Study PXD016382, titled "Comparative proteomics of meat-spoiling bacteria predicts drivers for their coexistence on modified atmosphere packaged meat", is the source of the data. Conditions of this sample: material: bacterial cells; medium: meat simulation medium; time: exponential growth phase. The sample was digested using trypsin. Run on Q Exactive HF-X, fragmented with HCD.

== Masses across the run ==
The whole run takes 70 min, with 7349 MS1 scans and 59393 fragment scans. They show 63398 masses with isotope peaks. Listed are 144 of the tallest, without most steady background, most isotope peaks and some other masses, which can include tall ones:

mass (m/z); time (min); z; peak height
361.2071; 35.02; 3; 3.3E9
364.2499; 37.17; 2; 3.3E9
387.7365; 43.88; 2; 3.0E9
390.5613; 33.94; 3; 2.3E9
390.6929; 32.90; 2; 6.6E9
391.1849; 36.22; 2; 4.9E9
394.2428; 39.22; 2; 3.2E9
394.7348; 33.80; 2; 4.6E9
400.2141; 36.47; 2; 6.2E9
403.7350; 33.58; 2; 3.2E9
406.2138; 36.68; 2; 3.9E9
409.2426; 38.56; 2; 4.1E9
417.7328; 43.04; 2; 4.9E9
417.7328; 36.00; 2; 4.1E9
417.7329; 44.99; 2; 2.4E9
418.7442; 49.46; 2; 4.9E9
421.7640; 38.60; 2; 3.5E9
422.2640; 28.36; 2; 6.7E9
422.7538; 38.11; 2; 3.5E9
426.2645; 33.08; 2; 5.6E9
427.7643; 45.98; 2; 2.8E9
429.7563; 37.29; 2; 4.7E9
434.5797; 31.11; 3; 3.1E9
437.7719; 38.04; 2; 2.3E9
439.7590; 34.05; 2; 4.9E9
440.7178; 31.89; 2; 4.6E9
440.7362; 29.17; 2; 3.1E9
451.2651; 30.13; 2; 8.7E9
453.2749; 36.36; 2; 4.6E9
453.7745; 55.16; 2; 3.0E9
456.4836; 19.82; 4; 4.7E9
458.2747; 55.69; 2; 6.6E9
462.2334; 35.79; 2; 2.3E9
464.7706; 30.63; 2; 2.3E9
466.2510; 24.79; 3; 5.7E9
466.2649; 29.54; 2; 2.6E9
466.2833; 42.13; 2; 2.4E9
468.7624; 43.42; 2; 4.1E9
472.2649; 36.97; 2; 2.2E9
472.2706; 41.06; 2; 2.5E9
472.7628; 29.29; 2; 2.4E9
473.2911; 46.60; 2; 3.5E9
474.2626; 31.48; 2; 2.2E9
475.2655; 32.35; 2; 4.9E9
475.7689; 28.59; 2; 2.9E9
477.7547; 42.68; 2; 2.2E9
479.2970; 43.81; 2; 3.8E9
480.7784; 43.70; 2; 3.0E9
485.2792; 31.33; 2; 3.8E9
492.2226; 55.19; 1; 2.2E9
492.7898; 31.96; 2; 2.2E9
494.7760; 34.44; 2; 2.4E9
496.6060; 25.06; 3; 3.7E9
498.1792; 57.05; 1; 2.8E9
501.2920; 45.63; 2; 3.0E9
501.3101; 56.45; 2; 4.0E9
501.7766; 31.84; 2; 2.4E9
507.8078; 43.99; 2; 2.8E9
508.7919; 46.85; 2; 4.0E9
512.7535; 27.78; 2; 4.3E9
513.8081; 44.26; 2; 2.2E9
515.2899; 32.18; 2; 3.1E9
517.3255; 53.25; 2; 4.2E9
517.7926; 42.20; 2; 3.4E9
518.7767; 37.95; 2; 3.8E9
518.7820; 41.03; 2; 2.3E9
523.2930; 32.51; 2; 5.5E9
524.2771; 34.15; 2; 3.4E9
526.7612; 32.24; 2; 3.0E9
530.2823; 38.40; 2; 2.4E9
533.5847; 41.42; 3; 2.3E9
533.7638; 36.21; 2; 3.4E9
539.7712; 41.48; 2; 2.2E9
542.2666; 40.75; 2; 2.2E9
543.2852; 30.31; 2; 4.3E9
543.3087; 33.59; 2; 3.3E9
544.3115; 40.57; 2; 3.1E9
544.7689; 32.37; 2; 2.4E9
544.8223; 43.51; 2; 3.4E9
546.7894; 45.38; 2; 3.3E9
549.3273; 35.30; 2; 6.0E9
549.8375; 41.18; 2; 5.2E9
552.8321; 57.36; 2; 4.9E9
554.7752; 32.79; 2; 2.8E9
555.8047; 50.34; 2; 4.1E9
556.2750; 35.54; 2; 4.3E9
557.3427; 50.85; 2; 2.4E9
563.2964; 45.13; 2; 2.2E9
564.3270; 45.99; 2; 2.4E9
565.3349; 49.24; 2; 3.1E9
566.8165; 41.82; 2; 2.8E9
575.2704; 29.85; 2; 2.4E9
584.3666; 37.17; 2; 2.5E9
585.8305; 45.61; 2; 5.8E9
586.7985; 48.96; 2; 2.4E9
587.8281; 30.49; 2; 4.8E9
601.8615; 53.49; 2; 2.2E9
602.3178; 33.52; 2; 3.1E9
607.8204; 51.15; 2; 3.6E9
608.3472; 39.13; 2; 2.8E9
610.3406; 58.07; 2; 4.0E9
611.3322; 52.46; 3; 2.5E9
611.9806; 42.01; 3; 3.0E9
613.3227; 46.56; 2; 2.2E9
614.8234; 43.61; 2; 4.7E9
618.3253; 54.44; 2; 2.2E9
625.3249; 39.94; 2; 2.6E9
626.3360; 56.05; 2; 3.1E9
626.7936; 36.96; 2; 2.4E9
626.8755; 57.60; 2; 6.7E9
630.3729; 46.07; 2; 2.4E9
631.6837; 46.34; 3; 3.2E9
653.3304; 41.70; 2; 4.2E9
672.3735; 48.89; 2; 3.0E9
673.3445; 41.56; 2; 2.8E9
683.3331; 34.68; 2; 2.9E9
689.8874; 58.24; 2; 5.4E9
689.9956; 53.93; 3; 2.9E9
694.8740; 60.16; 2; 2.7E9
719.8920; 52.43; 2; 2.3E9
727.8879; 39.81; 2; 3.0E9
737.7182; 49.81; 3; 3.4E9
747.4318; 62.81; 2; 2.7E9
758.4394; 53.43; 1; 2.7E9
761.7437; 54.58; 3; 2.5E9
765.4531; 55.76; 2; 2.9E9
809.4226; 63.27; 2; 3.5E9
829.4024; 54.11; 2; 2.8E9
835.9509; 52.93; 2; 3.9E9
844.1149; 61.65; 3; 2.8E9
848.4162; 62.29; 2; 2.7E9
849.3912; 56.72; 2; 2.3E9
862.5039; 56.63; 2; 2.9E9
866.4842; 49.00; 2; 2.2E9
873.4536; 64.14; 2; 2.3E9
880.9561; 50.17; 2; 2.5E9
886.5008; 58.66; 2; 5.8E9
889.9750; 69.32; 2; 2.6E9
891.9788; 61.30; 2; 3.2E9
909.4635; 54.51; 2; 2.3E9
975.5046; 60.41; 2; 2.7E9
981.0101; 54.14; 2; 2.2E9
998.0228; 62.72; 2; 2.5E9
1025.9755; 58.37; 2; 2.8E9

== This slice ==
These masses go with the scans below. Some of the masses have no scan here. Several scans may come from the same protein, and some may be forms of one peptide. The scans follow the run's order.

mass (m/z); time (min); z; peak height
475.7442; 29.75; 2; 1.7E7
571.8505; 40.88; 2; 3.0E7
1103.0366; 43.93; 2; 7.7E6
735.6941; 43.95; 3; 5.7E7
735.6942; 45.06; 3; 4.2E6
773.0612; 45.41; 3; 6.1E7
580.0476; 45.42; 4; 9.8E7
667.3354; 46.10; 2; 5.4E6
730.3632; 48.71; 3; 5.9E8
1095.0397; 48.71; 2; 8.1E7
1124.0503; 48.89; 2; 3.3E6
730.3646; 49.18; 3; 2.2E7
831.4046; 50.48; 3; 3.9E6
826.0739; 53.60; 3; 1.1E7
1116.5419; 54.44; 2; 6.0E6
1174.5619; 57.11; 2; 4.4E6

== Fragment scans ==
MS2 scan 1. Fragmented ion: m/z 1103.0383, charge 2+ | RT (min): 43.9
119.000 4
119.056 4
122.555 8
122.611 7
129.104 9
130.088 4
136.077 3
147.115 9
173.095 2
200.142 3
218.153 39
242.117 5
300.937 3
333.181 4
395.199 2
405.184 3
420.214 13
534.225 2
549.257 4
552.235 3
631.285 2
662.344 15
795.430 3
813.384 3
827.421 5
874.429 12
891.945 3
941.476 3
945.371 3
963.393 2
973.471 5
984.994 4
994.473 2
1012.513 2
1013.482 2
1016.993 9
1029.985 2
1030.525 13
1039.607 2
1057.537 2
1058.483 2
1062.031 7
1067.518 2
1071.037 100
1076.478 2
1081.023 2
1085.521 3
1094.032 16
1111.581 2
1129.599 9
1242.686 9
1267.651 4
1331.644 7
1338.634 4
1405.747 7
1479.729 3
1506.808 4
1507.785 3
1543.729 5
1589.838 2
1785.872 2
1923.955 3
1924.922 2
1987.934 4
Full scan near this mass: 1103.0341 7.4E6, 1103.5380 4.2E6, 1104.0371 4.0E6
Candidates: {"ATSYEM[Oxidation]TYIVRPDLESDAK": "near certain, 99%"}
From: Small ribosomal subunit protein bS6 (rpsF, A0A9Q3SWN7)
Peak labels: 147.115 y1 | 218.153 y2 | 333.181 y3 | 420.214 y4 | 549.257 y5 | 662.344 y6 | 874.429 y8 | 1030.525 y9 | 1129.599 y10 | 1242.686 y11 | 1405.747 y12 | 1506.808 y13 | 827.421 y14++ | 891.945 y15++ | 973.471 y16++ | 1016.993 y17++ | 1067.518 y18++ | 173.095 b2 | 552.235 b5 | 963.393 b8 | 1076.478 b9 | 1331.644 b11 | 1543.729 b13 | 1785.872 b15 | 1987.934 b17 | 994.473 b17++ | 1029.985 b18++ | 129.104 y1-H2O | 130.088 y1-NH3 | 200.142 y2-H2O | 1012.513 y9-H2O | 1111.581 y10-H2O | 1589.838 y14-CH4SO | 941.476 y16-CH4SO++ | 984.994 y17-CH4SO++ | 242.117 b3-H2O | 405.184 b4-H2O | 534.225 b5-H2O | 945.371 b8-H2O | 1267.651 b11-CH4SO | 1479.729 b13-CH4SO | 1071.037 parent-CH4SO++ | 1094.032 parent-H2O++ | 136.077 imm(Y)

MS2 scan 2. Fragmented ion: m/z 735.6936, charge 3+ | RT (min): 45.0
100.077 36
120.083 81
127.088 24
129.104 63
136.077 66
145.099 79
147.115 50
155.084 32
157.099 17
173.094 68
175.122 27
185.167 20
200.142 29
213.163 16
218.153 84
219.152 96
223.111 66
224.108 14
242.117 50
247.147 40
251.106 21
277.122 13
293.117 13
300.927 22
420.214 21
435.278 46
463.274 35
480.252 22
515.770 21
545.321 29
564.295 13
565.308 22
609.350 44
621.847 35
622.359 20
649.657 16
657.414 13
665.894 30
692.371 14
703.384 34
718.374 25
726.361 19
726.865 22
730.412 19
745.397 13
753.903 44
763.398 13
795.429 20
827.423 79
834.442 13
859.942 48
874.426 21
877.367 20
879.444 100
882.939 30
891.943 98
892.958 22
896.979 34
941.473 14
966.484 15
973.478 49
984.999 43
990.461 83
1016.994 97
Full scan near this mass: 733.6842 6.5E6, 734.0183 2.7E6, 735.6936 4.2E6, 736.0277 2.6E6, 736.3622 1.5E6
The same neutral mass as scan 1, in a different charge state. Recurring here: that scan's y1, y2, y4, y8, y14++, y15++, y16++ and y17++.
Candidates: {"ATSYEM[Oxidation]TYIVRPDLESDAK": "near certain, 99%"}
From: Small ribosomal subunit protein bS6 (rpsF, A0A9Q3SWN7)
Peak labels: 147.115 y1 | 218.153 y2 | 420.214 y4 | 874.426 y8 | 515.770 y9++ | 565.308 y10++ | 621.847 y11++ | 703.384 y12++ | 753.903 y13++ | 827.423 y14++ | 891.943 y15++ | 973.478 y16++ | 1016.994 y17++ | 173.094 b2 | 129.104 y1-H2O | 200.142 y2-H2O | 745.397 y13-NH3++ | 859.942 y15-CH4SO++ | 882.939 y15-H2O++ | 941.473 y16-CH4SO++ | 984.999 y17-CH4SO++ | 155.084 b2-H2O | 242.117 b3-H2O | 145.099 a2 | 185.167 int IV-CO | 213.163 int IV | 223.111 int SY-CO | 251.106 int SY | 293.117 int YE | 136.077 imm(Y)

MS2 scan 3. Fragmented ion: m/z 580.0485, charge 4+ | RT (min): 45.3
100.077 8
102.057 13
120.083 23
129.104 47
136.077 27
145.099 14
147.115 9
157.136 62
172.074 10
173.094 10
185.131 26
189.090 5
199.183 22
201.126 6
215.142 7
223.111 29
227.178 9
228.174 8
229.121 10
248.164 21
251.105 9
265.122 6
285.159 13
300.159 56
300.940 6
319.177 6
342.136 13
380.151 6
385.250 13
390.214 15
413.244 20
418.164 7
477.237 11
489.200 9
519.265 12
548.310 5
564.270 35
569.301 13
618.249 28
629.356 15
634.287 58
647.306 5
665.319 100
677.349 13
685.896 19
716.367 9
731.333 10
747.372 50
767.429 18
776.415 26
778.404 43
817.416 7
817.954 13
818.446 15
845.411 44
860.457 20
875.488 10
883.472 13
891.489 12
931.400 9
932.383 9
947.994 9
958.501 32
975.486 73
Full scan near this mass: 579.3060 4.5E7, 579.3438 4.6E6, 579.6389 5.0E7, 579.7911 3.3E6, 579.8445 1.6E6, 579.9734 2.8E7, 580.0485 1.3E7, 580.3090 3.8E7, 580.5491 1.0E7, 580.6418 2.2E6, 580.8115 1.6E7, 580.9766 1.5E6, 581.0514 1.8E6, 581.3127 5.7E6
Against scan 1, the neutral mass is about 112.10 Da heavier. The peaks in common include that scan's b2 and y1. Moved by the same mass, divided by the ion's charge: that scan's y14++ to 883.472 (y15++ here), y15++ to 947.994 (y16++ here).
Candidates: {"ATSYEMTYIVRPDLESDAKK": "very likely, 90%"}
From: Small ribosomal subunit protein bS6 (rpsF, A0A9Q3SWN7)
Peak labels: 147.115 y1 | 548.310 y5 | 677.349 y6 | 629.356 y11++ | 685.896 y12++ | 767.429 y13++ | 817.954 y14++ | 883.472 y15++ | 947.994 y16++ | 173.094 b2 | 129.104 y1-H2O | 145.099 a2 | 102.057 imm(E) | 136.077 imm(Y)
Likely co-fragmented peptide: KVPEDFEIITSNDTK (3+, m/z 579.31): 228.174 b2 | 248.164 y2 | 477.237 y4 | 564.270 y5 | 569.301 b5 | 665.319 y6 | 716.367 b6 | 778.404 y7 | 845.411 b7 | 891.489 y8 | 958.501 b8

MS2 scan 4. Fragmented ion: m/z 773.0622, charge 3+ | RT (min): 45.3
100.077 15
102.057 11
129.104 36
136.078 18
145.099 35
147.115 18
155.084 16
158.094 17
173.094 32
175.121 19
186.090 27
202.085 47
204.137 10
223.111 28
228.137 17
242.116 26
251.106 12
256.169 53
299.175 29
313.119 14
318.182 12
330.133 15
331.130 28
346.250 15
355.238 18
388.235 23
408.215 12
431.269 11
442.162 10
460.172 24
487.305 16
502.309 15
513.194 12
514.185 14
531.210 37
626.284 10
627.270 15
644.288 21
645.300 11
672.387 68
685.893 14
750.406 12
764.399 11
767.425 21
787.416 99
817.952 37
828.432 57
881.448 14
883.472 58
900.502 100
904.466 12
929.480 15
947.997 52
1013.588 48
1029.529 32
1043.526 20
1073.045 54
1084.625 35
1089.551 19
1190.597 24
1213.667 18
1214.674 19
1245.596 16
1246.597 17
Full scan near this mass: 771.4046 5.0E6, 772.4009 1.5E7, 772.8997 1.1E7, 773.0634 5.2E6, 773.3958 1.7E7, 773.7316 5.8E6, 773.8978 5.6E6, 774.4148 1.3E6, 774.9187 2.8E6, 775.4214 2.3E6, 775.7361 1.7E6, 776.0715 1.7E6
The same neutral mass as scan 3, at another charge and at about the same time. The peaks in common include that scan's b2, y1, y12++, y13++, y14++, y15++ and y16++.
Candidates: {"ATSYEMTYIVRPDLESDAKK": "very likely, 90%"}
From: Small ribosomal subunit protein bS6 (rpsF, A0A9Q3SWN7)
Peak labels: 147.115 y1 | 346.250 y3 | 685.893 y12++ | 767.425 y13++ | 817.952 y14++ | 883.472 y15++ | 947.997 y16++ | 1029.529 y17++ | 1073.045 y18++ | 173.094 b2 | 129.104 y1-H2O | 155.084 b2-H2O | 242.116 b3-H2O | 145.099 a2 | 102.057 imm(E) | 136.078 imm(Y)
Likely co-fragmented peptide: NSEEALLDGQVNVR (2+, m/z 772.40): 175.121 y1 | 202.085 b2 | 331.130 b3 | 388.235 y3 | 460.172 b4 | 487.305 y4 | 531.210 b5 | 672.387 y6 | 787.416 y7 | 900.502 y8 | 1013.588 y9 | 1084.625 y10 | 1213.667 y11

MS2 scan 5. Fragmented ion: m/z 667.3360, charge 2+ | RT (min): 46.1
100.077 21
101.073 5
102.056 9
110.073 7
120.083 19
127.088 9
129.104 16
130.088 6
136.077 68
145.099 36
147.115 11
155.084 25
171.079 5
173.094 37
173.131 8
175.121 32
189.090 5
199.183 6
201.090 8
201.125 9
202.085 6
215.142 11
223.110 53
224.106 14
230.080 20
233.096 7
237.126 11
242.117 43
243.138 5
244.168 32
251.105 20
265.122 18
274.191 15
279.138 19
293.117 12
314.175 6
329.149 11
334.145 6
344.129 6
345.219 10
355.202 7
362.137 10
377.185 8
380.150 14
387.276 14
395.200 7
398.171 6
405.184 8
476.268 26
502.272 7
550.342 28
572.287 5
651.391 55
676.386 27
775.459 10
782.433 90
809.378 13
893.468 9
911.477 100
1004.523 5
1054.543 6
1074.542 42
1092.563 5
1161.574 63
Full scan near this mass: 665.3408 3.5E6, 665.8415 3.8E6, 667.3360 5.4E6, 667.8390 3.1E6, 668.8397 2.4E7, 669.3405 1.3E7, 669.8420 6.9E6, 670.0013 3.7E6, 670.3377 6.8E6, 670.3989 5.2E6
Candidates: {"ATSYEMTYIVR": "near certain, 99%"}
From: Small ribosomal subunit protein bS6 (rpsF, A0A9Q3SWN7)
Peak labels: 175.121 y1 | 274.191 y2 | 387.276 y3 | 550.342 y4 | 651.391 y5 | 782.433 y6 | 911.477 y7 | 1074.542 y8 | 1161.574 y9 | 173.094 b2 | 893.468 y7-H2O | 572.287 y9-H2O++ | 155.084 b2-H2O | 242.117 b3-H2O | 405.184 b4-H2O | 145.099 a2 | 171.079 int TS-H2O | 189.090 int TS | 223.110 int SY-CO | 233.096 int SY-H2O | 237.126 int TY-CO | 251.105 int SY | 265.122 int TY | 293.117 int YE | 362.137 int SYE-H2O | 380.150 int SYE | 102.056 imm(E) | 136.077 imm(Y)

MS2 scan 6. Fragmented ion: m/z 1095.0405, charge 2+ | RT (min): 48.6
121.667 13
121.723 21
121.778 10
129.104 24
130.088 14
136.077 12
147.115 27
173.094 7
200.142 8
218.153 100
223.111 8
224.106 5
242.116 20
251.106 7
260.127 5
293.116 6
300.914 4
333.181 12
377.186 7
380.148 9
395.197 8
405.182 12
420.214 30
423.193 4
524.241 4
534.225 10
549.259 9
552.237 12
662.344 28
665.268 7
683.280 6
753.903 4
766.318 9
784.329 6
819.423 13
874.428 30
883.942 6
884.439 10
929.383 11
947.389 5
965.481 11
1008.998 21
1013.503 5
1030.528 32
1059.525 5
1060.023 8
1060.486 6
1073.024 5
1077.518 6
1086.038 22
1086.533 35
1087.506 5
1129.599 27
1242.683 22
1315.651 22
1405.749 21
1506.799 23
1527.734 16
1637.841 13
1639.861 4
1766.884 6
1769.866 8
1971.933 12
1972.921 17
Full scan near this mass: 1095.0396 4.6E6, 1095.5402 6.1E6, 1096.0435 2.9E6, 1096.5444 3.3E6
Against scan 2, this peptide measures about 15.99 Da lighter. Shared peaks include scan 2's b2, y1, y2, y4, y8 and y13++. Moved by the same mass, divided by the ion's charge: that scan's y14++ to 819.423, y15++ to 883.942, y16++ to 965.481, y17++ to 1008.998.
Candidates: {"ATSYEMTYIVRPDLESDAK": "near certain, 99%"}
From: Small ribosomal subunit protein bS6 (rpsF, A0A9Q3SWN7)
Peak labels: 147.115 y1 | 218.153 y2 | 333.181 y3 | 420.214 y4 | 549.259 y5 | 662.344 y6 | 874.428 y8 | 1030.528 y9 | 1129.599 y10 | 1242.683 y11 | 1405.749 y12 | 1506.799 y13 | 753.903 y13++ | 1637.841 y14 | 819.423 y14++ | 1766.884 y15 | 883.942 y15++ | 965.481 y16++ | 1008.998 y17++ | 1059.525 y18++ | 173.094 b2 | 260.127 b3 | 423.193 b4 | 552.237 b5 | 683.280 b6 | 784.329 b7 | 947.389 b8 | 1060.486 b9 | 1315.651 b11 | 1527.734 b13 | 1769.866 b15 | 1971.933 b17 | 129.104 y1-H2O | 130.088 y1-NH3 | 200.142 y2-H2O | 1013.503 y9-NH3 | 242.116 b3-H2O | 405.182 b4-H2O | 534.225 b5-H2O | 665.268 b6-H2O | 766.318 b7-H2O | 929.383 b8-H2O | 395.197 a4 | 524.241 a5 | 1086.038 parent-H2O++ | 1086.533 parent-NH3++ | 223.111 int SY-CO | 251.106 int SY | 293.116 int YE | 380.148 int SYE | 136.077 imm(Y) | 884.439 y15++ iso1 | 1060.023 y18++ iso1 | 1972.921 b17 iso1

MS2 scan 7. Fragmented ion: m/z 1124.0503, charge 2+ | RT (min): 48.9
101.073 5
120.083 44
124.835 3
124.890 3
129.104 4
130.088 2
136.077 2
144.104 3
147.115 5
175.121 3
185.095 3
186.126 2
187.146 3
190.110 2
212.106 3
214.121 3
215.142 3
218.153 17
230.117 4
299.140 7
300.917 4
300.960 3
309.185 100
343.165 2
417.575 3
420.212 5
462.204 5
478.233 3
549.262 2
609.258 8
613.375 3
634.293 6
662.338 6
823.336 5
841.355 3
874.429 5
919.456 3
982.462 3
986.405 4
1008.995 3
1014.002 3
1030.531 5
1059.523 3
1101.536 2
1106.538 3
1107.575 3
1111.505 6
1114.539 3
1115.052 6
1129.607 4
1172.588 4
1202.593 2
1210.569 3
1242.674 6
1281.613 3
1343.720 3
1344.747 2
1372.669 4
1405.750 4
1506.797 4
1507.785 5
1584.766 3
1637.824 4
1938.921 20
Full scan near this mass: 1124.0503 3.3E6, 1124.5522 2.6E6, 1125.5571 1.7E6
Against scan 1, the neutral mass is about 42.02 Da heavier. Shared peaks include scan 1's y5, y6, y8, y9, y10, y11, y12 and y13.
Candidates: {"[Acetyl]-ATSYEM[Oxidation]TYIVRPDLESDAK": "very likely, 90%"}
From: Small ribosomal subunit protein bS6 (rpsF, A0A9Q3SWN7)
Peak labels: 147.115 y1 | 218.153 y2 | 420.212 y4 | 549.262 y5 | 662.338 y6 | 874.429 y8 | 1030.531 y9 | 1129.607 y10 | 1242.674 y11 | 1405.750 y12 | 1506.797 y13 | 129.104 y1-H2O | 130.088 y1-NH3 | 1115.052 parent-H2O++ | 136.077 imm(Y)

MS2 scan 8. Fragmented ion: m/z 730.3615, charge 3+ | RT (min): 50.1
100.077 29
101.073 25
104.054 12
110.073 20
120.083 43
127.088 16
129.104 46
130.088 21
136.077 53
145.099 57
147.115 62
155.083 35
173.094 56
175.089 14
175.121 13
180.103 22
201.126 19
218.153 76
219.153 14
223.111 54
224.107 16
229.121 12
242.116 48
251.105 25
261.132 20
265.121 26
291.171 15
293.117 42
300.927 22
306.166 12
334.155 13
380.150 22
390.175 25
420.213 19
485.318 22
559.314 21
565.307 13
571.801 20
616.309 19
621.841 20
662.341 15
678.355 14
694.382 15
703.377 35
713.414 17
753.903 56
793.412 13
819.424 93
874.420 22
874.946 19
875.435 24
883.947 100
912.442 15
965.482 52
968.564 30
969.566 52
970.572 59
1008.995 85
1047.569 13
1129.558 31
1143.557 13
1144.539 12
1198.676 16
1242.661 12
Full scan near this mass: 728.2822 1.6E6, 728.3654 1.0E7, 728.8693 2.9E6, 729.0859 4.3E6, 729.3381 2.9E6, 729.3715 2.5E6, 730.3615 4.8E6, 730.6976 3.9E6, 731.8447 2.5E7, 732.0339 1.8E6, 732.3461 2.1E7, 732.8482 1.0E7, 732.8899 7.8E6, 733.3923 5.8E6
The same neutral mass as scan 6, at another charge. Recurring here: that scan's y4, y6, y8, y13++, y14++, y15++, y16++ and y17++.
Candidates: {"ATSYEMTYIVRPDLESDAK": "near certain, 99%"}
From: Small ribosomal subunit protein bS6 (rpsF, A0A9Q3SWN7)
Peak labels: 147.115 y1 | 218.153 y2 | 420.213 y4 | 662.341 y6 | 874.420 y8 | 565.307 y10++ | 621.841 y11++ | 703.377 y12++ | 753.903 y13++ | 819.424 y14++ | 883.947 y15++ | 965.482 y16++ | 1008.995 y17++ | 173.094 b2 | 129.104 y1-H2O | 130.088 y1-NH3 | 201.126 y2-NH3 | 694.382 y12-H2O++ | 874.946 y15-H2O++ | 875.435 y15-NH3++ | 155.083 b2-H2O | 242.116 b3-H2O | 145.099 a2 | 223.111 int SY-CO | 229.121 int DL | 251.105 int SY | 265.121 int TY | 293.117 int YE | 380.150 int SYE | 104.054 imm(M) | 136.077 imm(Y)

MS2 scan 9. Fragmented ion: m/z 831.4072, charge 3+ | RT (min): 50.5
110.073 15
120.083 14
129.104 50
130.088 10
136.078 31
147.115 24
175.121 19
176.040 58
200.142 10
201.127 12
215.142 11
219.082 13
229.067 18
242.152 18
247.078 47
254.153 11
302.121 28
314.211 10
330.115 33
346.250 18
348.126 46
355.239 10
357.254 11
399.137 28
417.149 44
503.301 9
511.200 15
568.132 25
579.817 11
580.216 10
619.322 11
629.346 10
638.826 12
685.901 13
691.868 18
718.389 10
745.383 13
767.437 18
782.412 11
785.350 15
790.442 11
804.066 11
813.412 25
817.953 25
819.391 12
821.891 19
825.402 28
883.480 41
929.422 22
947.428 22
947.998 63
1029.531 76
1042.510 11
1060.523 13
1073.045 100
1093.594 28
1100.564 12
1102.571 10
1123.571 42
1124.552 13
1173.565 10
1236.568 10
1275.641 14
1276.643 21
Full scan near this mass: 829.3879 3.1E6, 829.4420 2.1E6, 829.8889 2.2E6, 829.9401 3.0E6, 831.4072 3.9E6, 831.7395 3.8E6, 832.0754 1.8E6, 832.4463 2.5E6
Against scan 3, the neutral mass is about 175.03 Da heavier. Recurring here: scan 3's y1, y11++, y12++, y14++, y15++ and y16++. Shifted by that mass: that scan's b2 to 348.126 (b3 here).
Candidates: {"[Formyl]-M[Oxidation]ATSYEMTYIVRPDLESDAKK": "very likely, 90%"}
From: Small ribosomal subunit protein bS6 (rpsF, A0A9Q3SWN7)
Peak labels: 147.115 y1 | 346.250 y3 | 790.442 y7 | 579.817 y10++ | 629.346 y11++ | 685.901 y12++ | 817.953 y14++ | 883.480 y15++ | 947.998 y16++ | 1029.531 y17++ | 1073.045 y18++ | 1123.571 y19++ | 176.040 b1 | 247.078 b2 | 348.126 b3 | 129.104 y1-H2O | 130.088 y1-NH3 | 229.067 b2-H2O | 330.115 b3-H2O | 417.149 b4-H2O | 580.216 b5-H2O | 219.082 a2 | 825.402 parent-H2O+++ | 200.142 int AK | 136.078 imm(Y)

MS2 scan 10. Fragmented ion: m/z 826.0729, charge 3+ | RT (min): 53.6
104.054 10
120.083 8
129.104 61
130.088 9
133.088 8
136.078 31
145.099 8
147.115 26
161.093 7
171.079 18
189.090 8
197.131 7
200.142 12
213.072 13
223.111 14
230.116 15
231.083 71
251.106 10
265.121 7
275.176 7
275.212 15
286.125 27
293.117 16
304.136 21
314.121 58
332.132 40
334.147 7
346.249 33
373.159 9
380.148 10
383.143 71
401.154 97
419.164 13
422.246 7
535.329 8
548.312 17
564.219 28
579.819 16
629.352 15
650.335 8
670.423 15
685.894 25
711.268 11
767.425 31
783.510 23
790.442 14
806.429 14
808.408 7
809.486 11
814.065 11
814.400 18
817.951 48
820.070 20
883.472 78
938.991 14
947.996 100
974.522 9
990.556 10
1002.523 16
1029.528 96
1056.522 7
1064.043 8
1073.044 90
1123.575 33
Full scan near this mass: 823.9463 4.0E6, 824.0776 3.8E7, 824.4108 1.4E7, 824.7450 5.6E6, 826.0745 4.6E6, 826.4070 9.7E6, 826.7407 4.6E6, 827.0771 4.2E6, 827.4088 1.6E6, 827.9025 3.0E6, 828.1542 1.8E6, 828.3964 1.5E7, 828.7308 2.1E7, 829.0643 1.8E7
Against scan 9, this peptide measures about 16.00 Da lighter. Recurring here: scan 9's y11++, y12++, y14++, y15++, y16++, y17++, y18++ and y19++. Shifted by that mass: scan 9's b2 to 231.083, b3 to 332.132.
Candidates: {"[Formyl]-MATSYEMTYIVRPDLESDAKK": "very likely, 90%"}
From: Small ribosomal subunit protein bS6 (rpsF, A0A9Q3SWN7)
Peak labels: 147.115 y1 | 275.212 y2 | 346.249 y3 | 548.312 y5 | 790.442 y7 | 1002.523 y9 | 579.819 y10++ | 629.352 y11++ | 685.894 y12++ | 767.425 y13++ | 817.951 y14++ | 883.472 y15++ | 947.996 y16++ | 1029.528 y17++ | 1073.044 y18++ | 1123.575 y19++ | 231.083 b2 | 332.132 b3 | 419.164 b4 | 711.268 b6 | 129.104 y1-H2O | 130.088 y1-NH3 | 938.991 y16-H2O++ | 1064.043 y18-H2O++ | 213.072 b2-H2O | 314.121 b3-H2O | 401.154 b4-H2O | 564.219 b5-H2O | 304.136 a3 | 820.070 parent-H2O+++ | 161.093 int TS-CO | 171.079 int TS-H2O | 189.090 int TS | 200.142 int AK | 223.111 int SY-CO | 251.106 int SY | 265.121 int TY | 293.117 int YE | 380.148 int SYE | 104.054 imm(M) | 136.078 imm(Y)

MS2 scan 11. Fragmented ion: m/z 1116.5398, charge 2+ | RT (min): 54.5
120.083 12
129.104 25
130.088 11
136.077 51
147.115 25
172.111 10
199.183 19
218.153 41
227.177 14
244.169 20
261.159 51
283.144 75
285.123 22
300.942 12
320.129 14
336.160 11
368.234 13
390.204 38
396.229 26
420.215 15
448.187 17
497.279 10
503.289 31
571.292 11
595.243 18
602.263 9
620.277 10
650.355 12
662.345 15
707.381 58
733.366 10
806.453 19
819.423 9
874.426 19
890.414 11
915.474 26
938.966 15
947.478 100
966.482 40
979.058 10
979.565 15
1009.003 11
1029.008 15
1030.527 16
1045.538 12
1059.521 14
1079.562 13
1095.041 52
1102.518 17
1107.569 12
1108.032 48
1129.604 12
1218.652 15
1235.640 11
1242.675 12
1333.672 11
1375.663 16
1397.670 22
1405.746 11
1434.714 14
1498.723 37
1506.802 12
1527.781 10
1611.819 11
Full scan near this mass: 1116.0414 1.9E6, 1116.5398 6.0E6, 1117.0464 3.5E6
Compared with scan 6, this peptide measures about 43.00 Da heavier. Shared peaks include scan 6's y9, y10, y11, y12, y13, y14++, y17++ and y18++. Shifted by that mass: scan 6's b5 to 595.243.
Candidates: {"[Carbamyl]-ATSYEMTYIVRPDLESDAK": "very likely, 90%"}
From: Small ribosomal subunit protein bS6 (rpsF, A0A9Q3SWN7)
Peak labels: 147.115 y1 | 218.153 y2 | 420.215 y4 | 662.345 y6 | 874.426 y8 | 1030.527 y9 | 1129.604 y10 | 1242.675 y11 | 1405.746 y12 | 1506.802 y13 | 819.423 y14++ | 1009.003 y17++ | 1059.521 y18++ | 595.243 b5 | 129.104 y1-H2O | 130.088 y1-NH3 | 285.123 b3-H2O | 448.187 b4-H2O | 1108.032 parent-NH3++ | 136.077 imm(Y)

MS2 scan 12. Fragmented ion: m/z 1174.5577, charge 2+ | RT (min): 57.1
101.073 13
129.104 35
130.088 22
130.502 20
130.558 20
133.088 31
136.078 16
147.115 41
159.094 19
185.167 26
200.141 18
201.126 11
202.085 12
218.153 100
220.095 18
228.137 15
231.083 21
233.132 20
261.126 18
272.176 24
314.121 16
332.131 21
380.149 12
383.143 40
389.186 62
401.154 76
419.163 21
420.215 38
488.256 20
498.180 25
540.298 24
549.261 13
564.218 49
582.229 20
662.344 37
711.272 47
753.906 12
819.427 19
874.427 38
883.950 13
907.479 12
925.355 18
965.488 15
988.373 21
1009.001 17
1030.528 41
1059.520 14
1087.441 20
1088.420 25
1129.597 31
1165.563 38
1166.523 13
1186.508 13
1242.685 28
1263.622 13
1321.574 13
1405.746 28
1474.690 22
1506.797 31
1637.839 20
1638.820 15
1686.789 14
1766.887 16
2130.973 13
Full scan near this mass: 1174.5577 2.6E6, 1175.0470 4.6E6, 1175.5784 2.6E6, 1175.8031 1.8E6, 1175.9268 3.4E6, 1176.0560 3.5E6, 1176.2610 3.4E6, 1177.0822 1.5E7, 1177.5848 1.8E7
Against scan 10, this peptide measures about 128.10 Da lighter. Recurring here: scan 10's b2, b3, b4, b6 and y1. Moved by the same mass, divided by the ion's charge: scan 10's y3 to 218.153 (y2 here), y5 to 420.215 (y4 here), y7 to 662.344 (y6 here), y9 to 874.427 (y8 here), y14++ to 753.906 (y13++ here).
Candidates: {"[Formyl]-MATSYEMTYIVRPDLESDAK": "very likely, 90%"}
From: Small ribosomal subunit protein bS6 (rpsF, A0A9Q3SWN7)
Peak labels: 147.115 y1 | 218.153 y2 | 420.215 y4 | 549.261 y5 | 662.344 y6 | 874.427 y8 | 1030.528 y9 | 1129.597 y10 | 1242.685 y11 | 1405.746 y12 | 1506.797 y13 | 753.906 y13++ | 1637.839 y14 | 819.427 y14++ | 1766.887 y15 | 883.950 y15++ | 965.488 y16++ | 1009.001 y17++ | 1059.520 y18++ | 231.083 b2 | 332.131 b3 | 419.163 b4 | 582.229 b5 | 711.272 b6 | 1474.690 b12 | 1686.789 b14 | 2130.973 b18 | 129.104 y1-H2O | 130.088 y1-NH3 | 200.141 y2-H2O | 201.126 y2-NH3 | 314.121 b3-H2O | 401.154 b4-H2O | 564.218 b5-H2O | 925.355 b8-H2O | 1088.420 b9-H2O | 1165.563 parent-H2O++ | 380.149 int SYE | 136.078 imm(Y)

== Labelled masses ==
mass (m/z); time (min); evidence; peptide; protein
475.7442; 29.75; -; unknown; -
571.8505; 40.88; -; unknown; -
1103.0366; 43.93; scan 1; ATSYEM[Oxidation]TYIVRPDLESDAK; rpsF
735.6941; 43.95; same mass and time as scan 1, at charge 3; ATSYEM[Oxidation]TYIVRPDLESDAK; rpsF
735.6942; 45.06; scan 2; ATSYEM[Oxidation]TYIVRPDLESDAK; rpsF
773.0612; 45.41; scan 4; ATSYEMTYIVRPDLESDAKK; rpsF
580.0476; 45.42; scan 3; ATSYEMTYIVRPDLESDAKK; rpsF
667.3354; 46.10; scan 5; ATSYEMTYIVR; rpsF
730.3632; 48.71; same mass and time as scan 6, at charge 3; ATSYEMTYIVRPDLESDAK; rpsF
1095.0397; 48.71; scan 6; ATSYEMTYIVRPDLESDAK; rpsF
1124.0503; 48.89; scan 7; [Acetyl]-ATSYEM[Oxidation]TYIVRPDLESDAK; rpsF
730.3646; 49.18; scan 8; ATSYEMTYIVRPDLESDAK; rpsF
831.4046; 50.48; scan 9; [Formyl]-M[Oxidation]ATSYEMTYIVRPDLESDAKK; rpsF
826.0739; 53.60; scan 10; [Formyl]-MATSYEMTYIVRPDLESDAKK; rpsF
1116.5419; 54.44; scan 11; [Carbamyl]-ATSYEMTYIVRPDLESDAK; rpsF
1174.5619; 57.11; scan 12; [Formyl]-MATSYEMTYIVRPDLESDAK; rpsF

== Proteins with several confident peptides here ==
- Scans 1, 2, 3, 4, 5, 6, 7, 8, 9, 10, 11 and 12: 5 peptides of Small ribosomal subunit protein bS6 (rpsF, A0A9Q3SWN7). These scans cover residues 1-21 of its 98 residues.